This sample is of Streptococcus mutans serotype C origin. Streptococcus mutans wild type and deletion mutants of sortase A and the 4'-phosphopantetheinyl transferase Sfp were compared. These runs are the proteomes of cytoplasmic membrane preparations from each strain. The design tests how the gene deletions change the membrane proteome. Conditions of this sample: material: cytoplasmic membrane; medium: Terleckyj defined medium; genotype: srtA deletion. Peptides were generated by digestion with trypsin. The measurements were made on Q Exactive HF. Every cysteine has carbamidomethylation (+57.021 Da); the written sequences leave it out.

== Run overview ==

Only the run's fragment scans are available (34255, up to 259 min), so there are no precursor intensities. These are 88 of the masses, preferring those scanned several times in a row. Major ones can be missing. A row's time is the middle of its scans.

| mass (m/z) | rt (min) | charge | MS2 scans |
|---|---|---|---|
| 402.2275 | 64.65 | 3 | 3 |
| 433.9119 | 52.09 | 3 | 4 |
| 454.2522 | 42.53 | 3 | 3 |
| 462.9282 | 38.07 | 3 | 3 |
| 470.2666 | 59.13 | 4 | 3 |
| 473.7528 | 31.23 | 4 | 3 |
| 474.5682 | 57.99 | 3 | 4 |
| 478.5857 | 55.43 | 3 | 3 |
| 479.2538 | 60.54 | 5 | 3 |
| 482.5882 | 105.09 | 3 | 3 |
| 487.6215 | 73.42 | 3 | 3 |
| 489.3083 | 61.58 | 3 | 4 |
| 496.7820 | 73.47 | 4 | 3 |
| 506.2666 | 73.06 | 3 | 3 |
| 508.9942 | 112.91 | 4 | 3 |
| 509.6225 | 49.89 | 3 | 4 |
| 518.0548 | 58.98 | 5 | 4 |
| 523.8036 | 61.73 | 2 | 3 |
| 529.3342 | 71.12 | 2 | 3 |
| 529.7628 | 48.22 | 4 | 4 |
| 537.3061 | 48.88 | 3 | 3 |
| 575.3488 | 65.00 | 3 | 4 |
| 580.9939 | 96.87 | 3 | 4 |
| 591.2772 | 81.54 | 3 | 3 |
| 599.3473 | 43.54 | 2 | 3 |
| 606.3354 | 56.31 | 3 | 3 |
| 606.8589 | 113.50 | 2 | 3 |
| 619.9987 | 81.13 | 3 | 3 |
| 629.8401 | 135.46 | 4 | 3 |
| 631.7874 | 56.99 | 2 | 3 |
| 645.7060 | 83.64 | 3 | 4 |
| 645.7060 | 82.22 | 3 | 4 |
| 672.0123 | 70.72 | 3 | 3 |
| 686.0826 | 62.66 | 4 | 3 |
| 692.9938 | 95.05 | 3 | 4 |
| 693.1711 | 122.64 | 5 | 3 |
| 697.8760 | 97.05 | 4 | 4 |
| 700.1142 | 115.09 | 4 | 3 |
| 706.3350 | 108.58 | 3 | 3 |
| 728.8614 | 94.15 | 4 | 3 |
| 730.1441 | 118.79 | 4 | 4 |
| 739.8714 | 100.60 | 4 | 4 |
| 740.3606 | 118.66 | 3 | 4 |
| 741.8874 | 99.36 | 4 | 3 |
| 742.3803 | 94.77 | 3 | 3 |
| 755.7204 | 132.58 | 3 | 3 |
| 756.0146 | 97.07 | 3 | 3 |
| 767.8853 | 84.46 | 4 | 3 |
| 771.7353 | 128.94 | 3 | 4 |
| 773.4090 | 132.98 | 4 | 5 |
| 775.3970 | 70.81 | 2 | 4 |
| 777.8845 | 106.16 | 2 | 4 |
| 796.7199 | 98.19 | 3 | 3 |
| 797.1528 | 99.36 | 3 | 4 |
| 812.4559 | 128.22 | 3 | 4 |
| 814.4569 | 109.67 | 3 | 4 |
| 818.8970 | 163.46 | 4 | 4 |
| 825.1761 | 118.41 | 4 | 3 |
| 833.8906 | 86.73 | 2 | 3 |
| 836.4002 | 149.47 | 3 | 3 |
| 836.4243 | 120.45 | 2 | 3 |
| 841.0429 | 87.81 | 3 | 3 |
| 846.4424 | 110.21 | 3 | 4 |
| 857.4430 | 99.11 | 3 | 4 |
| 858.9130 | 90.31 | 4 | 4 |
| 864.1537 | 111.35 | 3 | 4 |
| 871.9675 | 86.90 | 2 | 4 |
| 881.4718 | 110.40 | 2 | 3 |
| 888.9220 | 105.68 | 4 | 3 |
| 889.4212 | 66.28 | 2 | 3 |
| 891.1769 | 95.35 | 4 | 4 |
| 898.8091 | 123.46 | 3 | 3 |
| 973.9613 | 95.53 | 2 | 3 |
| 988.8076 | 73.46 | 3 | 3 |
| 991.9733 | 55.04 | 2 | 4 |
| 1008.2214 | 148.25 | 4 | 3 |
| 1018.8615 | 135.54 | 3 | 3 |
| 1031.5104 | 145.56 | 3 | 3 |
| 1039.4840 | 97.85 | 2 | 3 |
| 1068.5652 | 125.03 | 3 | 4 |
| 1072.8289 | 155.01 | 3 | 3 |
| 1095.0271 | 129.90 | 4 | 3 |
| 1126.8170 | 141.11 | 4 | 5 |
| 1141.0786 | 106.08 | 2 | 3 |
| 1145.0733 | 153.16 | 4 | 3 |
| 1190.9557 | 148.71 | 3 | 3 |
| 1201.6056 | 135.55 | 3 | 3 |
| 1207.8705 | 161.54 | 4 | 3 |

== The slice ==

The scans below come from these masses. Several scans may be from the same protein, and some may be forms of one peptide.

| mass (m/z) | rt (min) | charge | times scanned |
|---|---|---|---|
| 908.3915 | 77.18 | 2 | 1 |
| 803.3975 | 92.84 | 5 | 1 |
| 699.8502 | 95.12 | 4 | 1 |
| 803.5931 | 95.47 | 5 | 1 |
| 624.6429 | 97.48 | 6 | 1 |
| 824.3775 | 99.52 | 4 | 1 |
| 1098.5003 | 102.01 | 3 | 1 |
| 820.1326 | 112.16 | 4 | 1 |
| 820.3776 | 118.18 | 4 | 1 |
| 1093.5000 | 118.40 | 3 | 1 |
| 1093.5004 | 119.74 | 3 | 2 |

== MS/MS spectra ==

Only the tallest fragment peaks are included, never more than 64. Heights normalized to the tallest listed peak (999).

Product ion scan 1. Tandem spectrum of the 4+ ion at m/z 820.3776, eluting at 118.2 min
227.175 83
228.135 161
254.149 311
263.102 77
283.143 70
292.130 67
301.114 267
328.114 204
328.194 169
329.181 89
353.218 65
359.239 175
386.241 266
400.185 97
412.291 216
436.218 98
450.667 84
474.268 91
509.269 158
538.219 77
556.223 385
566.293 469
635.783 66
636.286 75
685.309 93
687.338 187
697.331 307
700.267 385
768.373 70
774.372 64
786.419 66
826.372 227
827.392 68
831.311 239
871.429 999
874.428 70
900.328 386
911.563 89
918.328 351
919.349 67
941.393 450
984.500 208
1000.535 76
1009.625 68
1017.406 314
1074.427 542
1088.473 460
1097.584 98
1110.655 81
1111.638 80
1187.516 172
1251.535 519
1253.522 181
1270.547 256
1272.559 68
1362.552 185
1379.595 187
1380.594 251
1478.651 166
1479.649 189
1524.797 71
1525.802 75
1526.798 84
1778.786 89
Sequence: HFNN(deam)GEMSVGLTVIDGQVQYFDEMGYQAK [leaning, 80%] / HFN(deam)NGEMSVGLTVIDGQVQYFDEMGYQAK [doubtful, 15%]
From: Glucosyltransferase-I (gtfB, P08987)
Marked peaks under the best match: b10 at 1074.427; y10 at 1251.535; y5 at 566.293; y9 at 1088.473; y8 at 941.393; b8-H2O at 900.328; b6 at 700.267; b8 at 918.328; b9 at 1017.406; y6 at 697.331; internal-DGQ at 301.114; b12-H2O at 1270.547; y11 M+1 at 1380.594; b7 at 831.311; y7 at 826.372; y12 M+1 at 1479.649; y11 at 1379.595; y11-NH3 at 1362.552; b11 at 1187.516; y12 at 1478.651; internal-QV at 228.135; y4 at 509.269; b13-H2O^2+ at 685.309; y15 at 1778.786; y3-NH3 at 329.181; b8-H2O^2+ at 450.667; internal-FD at 263.102; b12-H2O^2+ M+1 at 636.286; internal-QY at 292.130; b12-H2O^2+ at 635.783

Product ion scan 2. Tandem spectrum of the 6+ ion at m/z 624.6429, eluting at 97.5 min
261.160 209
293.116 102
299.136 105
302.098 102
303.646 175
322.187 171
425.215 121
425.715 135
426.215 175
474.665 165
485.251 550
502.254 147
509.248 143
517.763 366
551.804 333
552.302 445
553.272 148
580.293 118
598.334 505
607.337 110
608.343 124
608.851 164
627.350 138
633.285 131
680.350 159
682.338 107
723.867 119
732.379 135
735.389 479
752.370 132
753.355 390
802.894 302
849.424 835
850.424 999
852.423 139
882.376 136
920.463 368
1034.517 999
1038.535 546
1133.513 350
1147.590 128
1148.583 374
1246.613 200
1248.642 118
Sequence: FIENEEGKWLYLGEDGAAVTGSQTINGQHLYFR [fairly confident, 90%]
From: Glucosyltransferase-I (gtfB, P08987)
Marked peaks: y8 at 1034.517; y3 at 485.251; y4 at 598.334; y5 at 735.389; b12-NH3^2+ at 753.355; y7 at 920.463; y8^2+ at 517.763; b9 at 1133.513; y14-NH3^2+ at 802.894; b2 at 261.160; b10 at 1246.613; y2 at 322.187; y11-NH3^2+ at 680.350; y8-NH3^2+ at 509.248; y15-NH3^2+ at 852.423; y12^2+ at 732.379; y13-NH3^2+ at 752.370; b5 at 633.285; y9 at 1147.590; y12-NH3^2+ at 723.867; y10 at 1248.642; internal-GED at 302.098

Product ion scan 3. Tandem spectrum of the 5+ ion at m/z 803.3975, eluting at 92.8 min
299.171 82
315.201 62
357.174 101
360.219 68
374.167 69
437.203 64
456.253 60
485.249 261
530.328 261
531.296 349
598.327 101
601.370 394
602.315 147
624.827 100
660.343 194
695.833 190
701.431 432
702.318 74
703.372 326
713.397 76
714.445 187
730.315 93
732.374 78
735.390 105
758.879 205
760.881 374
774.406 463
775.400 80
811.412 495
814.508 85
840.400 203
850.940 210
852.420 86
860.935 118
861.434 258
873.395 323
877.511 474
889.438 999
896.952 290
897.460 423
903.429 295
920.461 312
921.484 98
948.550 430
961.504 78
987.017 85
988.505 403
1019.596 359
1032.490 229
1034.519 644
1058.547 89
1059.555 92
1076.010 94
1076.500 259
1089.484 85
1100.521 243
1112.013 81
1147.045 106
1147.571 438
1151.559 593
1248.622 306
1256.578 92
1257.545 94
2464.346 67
Against scan 2, the neutral mass is about 270.14 Da heavier. Shared peaks include that scan's y3, y4, y5, y7, y8 and y12^2+. Shifted by that mass: scan 2's b2 to 531.296 (b4 here), b5 to 903.429 (b7 here).
Sequence: NRFIENEEGKWLYLGEDGAAVTGSQTINGQHLYFR [confident, 99%]
From: Glucosyltransferase-I (gtfB, P08987)
Marked peaks: y8 at 1034.519; y14^2+ at 811.412; b14^2+ M+1 at 897.460; y13^2+ at 760.881; b4 at 531.296; y7 at 920.461; b7 at 903.429; b14^2+ at 896.952; y3 at 485.249; b8 at 1032.490; b12^2+ at 758.879; b13^2+ at 840.400; b5 at 660.343; y15^2+ at 860.935; b20^2+ at 1147.045; y5 at 735.390; y4 at 598.327; internal-IEN at 357.174; y10^2+ at 624.827; b18^2+ at 1076.010; y15-NH3^2+ at 852.420; b9 at 1089.484; internal-GAAV at 299.171; y12^2+ at 732.374; internal-TGSQ at 374.167

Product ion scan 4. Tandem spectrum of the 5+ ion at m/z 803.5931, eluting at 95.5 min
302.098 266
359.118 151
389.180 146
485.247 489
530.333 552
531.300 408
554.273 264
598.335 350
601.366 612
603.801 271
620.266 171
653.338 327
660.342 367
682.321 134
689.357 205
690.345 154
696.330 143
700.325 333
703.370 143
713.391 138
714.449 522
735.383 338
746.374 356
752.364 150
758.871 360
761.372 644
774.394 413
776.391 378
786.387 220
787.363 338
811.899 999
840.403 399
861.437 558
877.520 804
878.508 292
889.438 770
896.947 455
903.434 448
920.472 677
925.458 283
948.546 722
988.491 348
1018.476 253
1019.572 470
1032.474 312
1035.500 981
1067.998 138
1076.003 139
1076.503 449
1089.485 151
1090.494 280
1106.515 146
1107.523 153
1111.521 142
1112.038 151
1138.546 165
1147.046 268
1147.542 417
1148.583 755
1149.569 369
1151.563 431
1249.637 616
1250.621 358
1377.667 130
Against scan 3, the neutral mass is about 0.98 Da heavier. The peaks in common include that scan's b13^2+, b14^2+, b18^2+, b20^2+, y3, y4, y5 and y7. Shifted by that mass, divided by the ion's charge: that scan's y8 to 1035.500, y13^2+ to 761.372, y14^2+ to 811.899, y15^2+ to 861.437.
Sequence: NRFIENEEGKWLYLGEDGAAVTGSQTIN(deam)GQHLYFR [confident, 98%]
From: Glucosyltransferase-I (gtfB, P08987)
Marked peaks: y14^2+ at 811.899; y8 at 1035.500; y9 at 1148.583; y7 at 920.472; y13^2+ at 761.372; y10 at 1249.637; y15^2+ at 861.437; y3 at 485.247; b14^2+ at 896.947; b7 at 903.434; b20^2+ M+1 at 1147.542; b6 at 774.394; b4 at 531.300; b13^2+ at 840.403; b5 at 660.342; b12^2+ at 758.871; y4 at 598.335; y5 at 735.383; b8 at 1032.474; b15^2+ at 925.458; b20^2+ at 1147.046; internal-GED at 302.098; y19^2+ at 1018.476; y11^2+ at 689.357; b20-NH3^2+ at 1138.546; internal-GEDG at 359.118; b9 at 1089.485; y13-H2O^2+ at 752.364; b19^2+ at 1111.521; b18^2+ at 1076.003; y11 at 1377.667

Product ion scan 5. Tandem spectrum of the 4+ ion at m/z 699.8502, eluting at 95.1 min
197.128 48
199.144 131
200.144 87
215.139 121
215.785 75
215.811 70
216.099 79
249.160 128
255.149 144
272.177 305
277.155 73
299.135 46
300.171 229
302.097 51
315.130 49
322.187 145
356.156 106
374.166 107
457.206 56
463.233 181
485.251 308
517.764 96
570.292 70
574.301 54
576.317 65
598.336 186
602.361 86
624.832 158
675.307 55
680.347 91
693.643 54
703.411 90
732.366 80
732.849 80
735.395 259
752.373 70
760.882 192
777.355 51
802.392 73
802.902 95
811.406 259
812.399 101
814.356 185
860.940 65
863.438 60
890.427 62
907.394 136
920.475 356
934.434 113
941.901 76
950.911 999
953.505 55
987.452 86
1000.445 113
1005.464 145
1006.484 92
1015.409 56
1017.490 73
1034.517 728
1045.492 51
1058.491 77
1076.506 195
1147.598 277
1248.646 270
Relative to scan 2, this peptide measures about 946.44 Da lighter. The peaks in common include that scan's y4, y5, y7, y8, y8^2+, y9, y10 and y12^2+. Shifted by that mass: that scan's b10 to 300.171 (b2 here).
Sequence: WLYLGEDGAAVTGSQTINGQHLYFR [confident, 99%]
From: Glucosyltransferase-I (gtfB, P08987)
Marked peaks: y8 at 1034.517; y7 at 920.475; y3 at 485.251; a2 at 272.177; y9 at 1147.598; y10 at 1248.646; y5 at 735.395; y14^2+ at 811.406; b2 at 300.171; b10 at 1076.506; y13^2+ at 760.882; y4 at 598.336; b3 at 463.233; y10^2+ at 624.832; b9 at 1005.464; y2 at 322.187; internal-LY-CO at 249.160; internal-TI at 215.139; b8 at 934.434; internal-TGSQ at 374.166; y8^2+ at 517.764; y14-NH3^2+ at 802.902; y11-NH3^2+ at 680.347; b9-H2O at 987.452; y12^2+ at 732.366; internal-SQ at 216.099; b10-H2O at 1058.491; internal-LY at 277.155; y8-NH3 at 1017.490; y14-H2O^2+ at 802.392; y13-NH3^2+ at 752.373; y15^2+ at 860.940; b4 at 576.317; y9^2+ at 574.301; internal-GED at 302.097; internal-DGAA at 315.130; internal-TI-H2O at 197.128

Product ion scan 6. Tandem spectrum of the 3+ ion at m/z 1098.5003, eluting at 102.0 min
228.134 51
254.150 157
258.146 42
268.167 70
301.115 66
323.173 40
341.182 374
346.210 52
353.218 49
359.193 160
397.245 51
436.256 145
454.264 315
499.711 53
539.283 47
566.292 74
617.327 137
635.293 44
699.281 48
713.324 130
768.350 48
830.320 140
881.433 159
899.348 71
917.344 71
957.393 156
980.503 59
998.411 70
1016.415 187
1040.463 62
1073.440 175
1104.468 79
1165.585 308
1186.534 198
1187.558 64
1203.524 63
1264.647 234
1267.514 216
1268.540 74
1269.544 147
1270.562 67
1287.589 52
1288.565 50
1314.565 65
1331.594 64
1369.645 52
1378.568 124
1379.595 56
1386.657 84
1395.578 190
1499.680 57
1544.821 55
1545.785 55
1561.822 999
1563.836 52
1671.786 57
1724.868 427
Sequence: HFNNGEMSVGLTVIDGQVQYFDEM(ox)GYQAK [confident, 99%]
From: Glucosyltransferase-I (gtfB, P08987)
Marked peaks: y10 at 1267.514; b11 at 1186.534; y11 at 1395.578; b9 at 1016.415; b10 at 1073.440; y8 at 957.393; b12-H2O at 1269.544; b7 at 830.320; y6 at 713.324; y11-NH3 at 1378.568; b13 at 1386.657; y9 at 1104.468; y5 at 566.292; b8-H2O at 899.348; b8 at 917.344; b9-H2O at 998.411; b12-NH3 at 1270.562; internal-NGE at 301.115; y10-CH4SO at 1203.524; y9-CH4SO at 1040.463; b16 at 1671.786; b9-H2O^2+ at 499.711; b12 at 1287.589; y3 at 346.210; b13-NH3 at 1369.645; b6 at 699.281; b12-H2O^2+ at 635.293

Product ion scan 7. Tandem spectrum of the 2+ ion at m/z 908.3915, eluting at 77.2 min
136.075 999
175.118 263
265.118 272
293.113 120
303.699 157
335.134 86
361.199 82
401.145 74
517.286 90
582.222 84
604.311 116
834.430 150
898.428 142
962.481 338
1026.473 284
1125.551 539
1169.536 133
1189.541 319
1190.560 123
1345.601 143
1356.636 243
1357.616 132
Sequence: YENGYYQFM(ox)SGVWR [confident, 99%]
From: Glucosyltransferase-I (gtfB, P08987)
Marked peaks: imm. Y at 136.075; y9-CH4SO at 1125.551; y8-CH4SO at 962.481; y9 at 1189.541; y8 at 1026.473; a2 at 265.118; y1 at 175.118; y7 at 898.428; b2 at 293.113; y5 at 604.311; y4 at 517.286; internal-NGY at 335.134; y2 at 361.199

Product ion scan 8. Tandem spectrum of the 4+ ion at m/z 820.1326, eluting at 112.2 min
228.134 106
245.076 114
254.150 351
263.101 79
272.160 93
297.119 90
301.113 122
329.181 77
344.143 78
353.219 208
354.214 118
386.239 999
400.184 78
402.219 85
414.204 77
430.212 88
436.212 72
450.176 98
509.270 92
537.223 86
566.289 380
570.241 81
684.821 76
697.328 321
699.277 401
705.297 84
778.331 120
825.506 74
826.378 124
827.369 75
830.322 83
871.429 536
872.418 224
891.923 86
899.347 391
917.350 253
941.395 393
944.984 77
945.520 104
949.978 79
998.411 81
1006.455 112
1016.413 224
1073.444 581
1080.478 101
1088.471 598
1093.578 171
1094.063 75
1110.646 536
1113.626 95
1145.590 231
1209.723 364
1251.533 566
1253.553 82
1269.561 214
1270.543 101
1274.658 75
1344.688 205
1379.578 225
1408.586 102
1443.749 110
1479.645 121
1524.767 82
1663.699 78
Against scan 6, this peptide measures about 15.98 Da lighter. The peaks in common include scan 6's b6, b7, b8, b9, b10 and y5. Moved by the same mass: scan 6's y8 to 941.395, y9 to 1088.471, y10 to 1251.533, y11 to 1379.578.
Sequence: HFNNGEMSVGLTVIDGQVQYFDEMGYQAK [confident, 99%]
From: Glucosyltransferase-I (gtfB, P08987)
Marked peaks: y9 at 1088.471; b10 at 1073.444; y10 at 1251.533; b6 at 699.277; y8 at 941.395; b8-H2O at 899.347; y5 at 566.289; internal-GLT-H2O at 254.150; y6 at 697.328; b8 at 917.350; y11 at 1379.578; b9 at 1016.413; b12-H2O at 1269.561; y7 at 826.378; internal-NGE at 301.113; internal-DE at 245.076; internal-QV at 228.134; b12-NH3 at 1270.543; b8-H2O^2+ at 450.176; internal-GLT at 272.160; y4 at 509.270; b10^2+ at 537.223; b17-NH3^2+ at 891.923; b7 at 830.322; b9-H2O at 998.411; b5 at 570.241; internal-FD at 263.101; y14 at 1663.699; y3-NH3 at 329.181; b13-H2O^2+ at 684.821; b16-H2O^2+ at 827.369

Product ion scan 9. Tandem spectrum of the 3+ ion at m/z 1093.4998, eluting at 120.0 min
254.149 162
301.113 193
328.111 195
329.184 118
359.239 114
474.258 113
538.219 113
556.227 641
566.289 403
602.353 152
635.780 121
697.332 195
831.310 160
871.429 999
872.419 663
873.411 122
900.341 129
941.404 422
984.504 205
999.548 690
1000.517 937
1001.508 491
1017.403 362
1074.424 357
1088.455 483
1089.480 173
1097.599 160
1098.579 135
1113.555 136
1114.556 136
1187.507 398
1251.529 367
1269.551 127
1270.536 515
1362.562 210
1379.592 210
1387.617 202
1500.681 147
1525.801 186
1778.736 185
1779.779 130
Relative to scan 8, the neutral mass is about 0.98 Da heavier. Recurring here: that scan's y5, y6, y8, y9, y10 and y11. Shifted by that mass: scan 8's b7 to 831.310, b9 to 1017.403, b10 to 1074.424.
Sequence: HFNN(deam)GEMSVGLTVIDGQVQYFDEMGYQAK [leaning, 70%] / HFN(deam)NGEMSVGLTVIDGQVQYFDEMGYQAK [doubtful, 15%]
From: Glucosyltransferase-I (gtfB, P08987)
Marked peaks under the best match: b12-H2O at 1270.536; y9 at 1088.455; y8 at 941.404; y5 at 566.289; b11 at 1187.507; y10 at 1251.529; b9 at 1017.403; b10 at 1074.424; y11-NH3 at 1362.562; y11 at 1379.592; b13 at 1387.617; y6 at 697.332; internal-DGQ at 301.113; y15 at 1778.736; b7 at 831.310; b14 at 1500.681; b8-H2O at 900.341; b12-H2O^2+ at 635.780; y3-NH3 at 329.184

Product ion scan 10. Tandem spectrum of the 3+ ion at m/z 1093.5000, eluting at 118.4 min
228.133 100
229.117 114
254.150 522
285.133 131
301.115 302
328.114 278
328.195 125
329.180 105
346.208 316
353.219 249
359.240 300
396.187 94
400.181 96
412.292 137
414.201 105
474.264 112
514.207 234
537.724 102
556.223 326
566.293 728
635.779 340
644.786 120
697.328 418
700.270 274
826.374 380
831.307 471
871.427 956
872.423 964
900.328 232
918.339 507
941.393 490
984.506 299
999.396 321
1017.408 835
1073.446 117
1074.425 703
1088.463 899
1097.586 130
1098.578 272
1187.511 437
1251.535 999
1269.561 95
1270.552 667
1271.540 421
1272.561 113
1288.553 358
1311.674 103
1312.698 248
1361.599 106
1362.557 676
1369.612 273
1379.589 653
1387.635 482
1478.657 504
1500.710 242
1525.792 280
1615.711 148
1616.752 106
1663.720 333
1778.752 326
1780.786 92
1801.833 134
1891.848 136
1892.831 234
Against scan 8, the neutral mass is about 0.98 Da heavier. Shared peaks include that scan's y5, y6, y7, y8, y9, y10, y11 and y14. Moved by the same mass: scan 8's b6 to 700.270, b7 to 831.307, b8 to 918.339, b9 to 1017.408, b10 to 1074.425.
Sequence: HFNN(deam)GEMSVGLTVIDGQVQYFDEMGYQAK [fairly confident, 85%] / HFN(deam)NGEMSVGLTVIDGQVQYFDEMGYQAK [doubtful, 10%]
From: Glucosyltransferase-I (gtfB, P08987)
Marked peaks under the best match: y10 at 1251.535; y9 at 1088.463; b9 at 1017.408; y5 at 566.293; b10 at 1074.425; y11-NH3 at 1362.557; b12-H2O at 1270.552; y11 at 1379.589; b8 at 918.339; y12 at 1478.657; y8 at 941.393; b13 at 1387.635; b7 at 831.307; b11 at 1187.511; b12-NH3 at 1271.540; y6 at 697.328; y7 at 826.374; b12 at 1288.553; b12-H2O^2+ at 635.779; y14 at 1663.720; y15 at 1778.752; b9-H2O at 999.396; y3 at 346.208; internal-DGQ at 301.115; b6 at 700.270; b13-H2O at 1369.612; b14 at 1500.710; b4 at 514.207; b8-H2O at 900.328; b15 at 1615.711; y16 at 1891.848; b2 at 285.133; y3-H2O at 328.195; b12^2+ at 644.786; internal-ID at 229.117; y11-H2O at 1361.599; y3-NH3 at 329.180; b10^2+ at 537.724; internal-QV at 228.133; internal-DGQV at 400.181

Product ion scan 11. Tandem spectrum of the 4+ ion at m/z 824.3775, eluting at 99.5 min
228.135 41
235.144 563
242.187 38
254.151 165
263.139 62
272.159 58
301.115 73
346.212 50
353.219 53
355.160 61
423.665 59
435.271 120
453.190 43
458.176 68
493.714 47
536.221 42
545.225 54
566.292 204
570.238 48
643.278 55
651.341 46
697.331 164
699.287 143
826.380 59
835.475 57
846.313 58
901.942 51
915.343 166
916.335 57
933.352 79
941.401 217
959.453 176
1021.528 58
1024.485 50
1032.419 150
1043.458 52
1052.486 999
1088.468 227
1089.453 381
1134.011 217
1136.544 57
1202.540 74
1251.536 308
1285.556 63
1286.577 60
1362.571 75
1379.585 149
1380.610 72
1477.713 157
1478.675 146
Sequence: HFNNGEM(ox)SVGLTVIDGQVQYFDEMGYQAK picked at isotope +1 [confident, 98%]
From: Glucosyltransferase-I (gtfB, P08987)
Marked peaks: b10 at 1089.453; y10 at 1251.536; y9 at 1088.468; y8 at 941.401; y5 at 566.292; b8-H2O at 915.343; internal-GLT-H2O at 254.151; y6 at 697.331; b9 at 1032.419; y11 at 1379.585; y12 at 1478.675; b6 at 699.287; b8 at 933.352; y11-NH3 at 1362.571; b11 at 1202.540; internal-NGE at 301.115; b8-H2O^2+ at 458.176; b12-H2O at 1285.556; b7^2+ at 423.665; y7 at 826.380; internal-GLT at 272.159; b7 at 846.313; b8-NH3 at 916.335; b12-H2O^2+ at 643.278; b10^2+ at 545.225; y3 at 346.212; b5 at 570.238; b10-H2O^2+ at 536.221; internal-QV at 228.135

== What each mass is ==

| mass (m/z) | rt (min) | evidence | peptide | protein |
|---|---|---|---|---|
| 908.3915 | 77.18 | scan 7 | YENGYYQFM(ox)SGVWR | gtfB |
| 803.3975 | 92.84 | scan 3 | NRFIENEEGKWLYLGEDGAAVTGSQTINGQHLYFR | gtfB |
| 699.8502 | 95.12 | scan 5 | WLYLGEDGAAVTGSQTINGQHLYFR | gtfB |
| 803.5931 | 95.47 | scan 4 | NRFIENEEGKWLYLGEDGAAVTGSQTIN(deam)GQHLYFR | gtfB |
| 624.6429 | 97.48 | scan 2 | FIENEEGKWLYLGEDGAAVTGSQTINGQHLYFR | gtfB |
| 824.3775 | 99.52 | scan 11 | HFNNGEM(ox)SVGLTVIDGQVQYFDEMGYQAK picked at isotope +1 | gtfB |
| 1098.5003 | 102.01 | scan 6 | HFNNGEMSVGLTVIDGQVQYFDEM(ox)GYQAK | gtfB |
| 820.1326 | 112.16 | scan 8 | HFNNGEMSVGLTVIDGQVQYFDEMGYQAK | gtfB |
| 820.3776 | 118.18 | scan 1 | HFNN(deam)GEMSVGLTVIDGQVQYFDEMGYQAK (site uncertain) | gtfB |
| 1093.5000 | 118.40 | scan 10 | HFNN(deam)GEMSVGLTVIDGQVQYFDEMGYQAK (site uncertain) | gtfB |
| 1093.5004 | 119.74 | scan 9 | HFNN(deam)GEMSVGLTVIDGQVQYFDEMGYQAK (site uncertain) | gtfB |

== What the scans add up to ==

- Scans 1, 2, 3, 4, 5, 6, 7, 8, 9, 10 and 11: 5 peptides of Glucosyltransferase-I (gtfB, P08987). These scans cover residues 1149-1191 and 1215-1249 of its 1476 residues.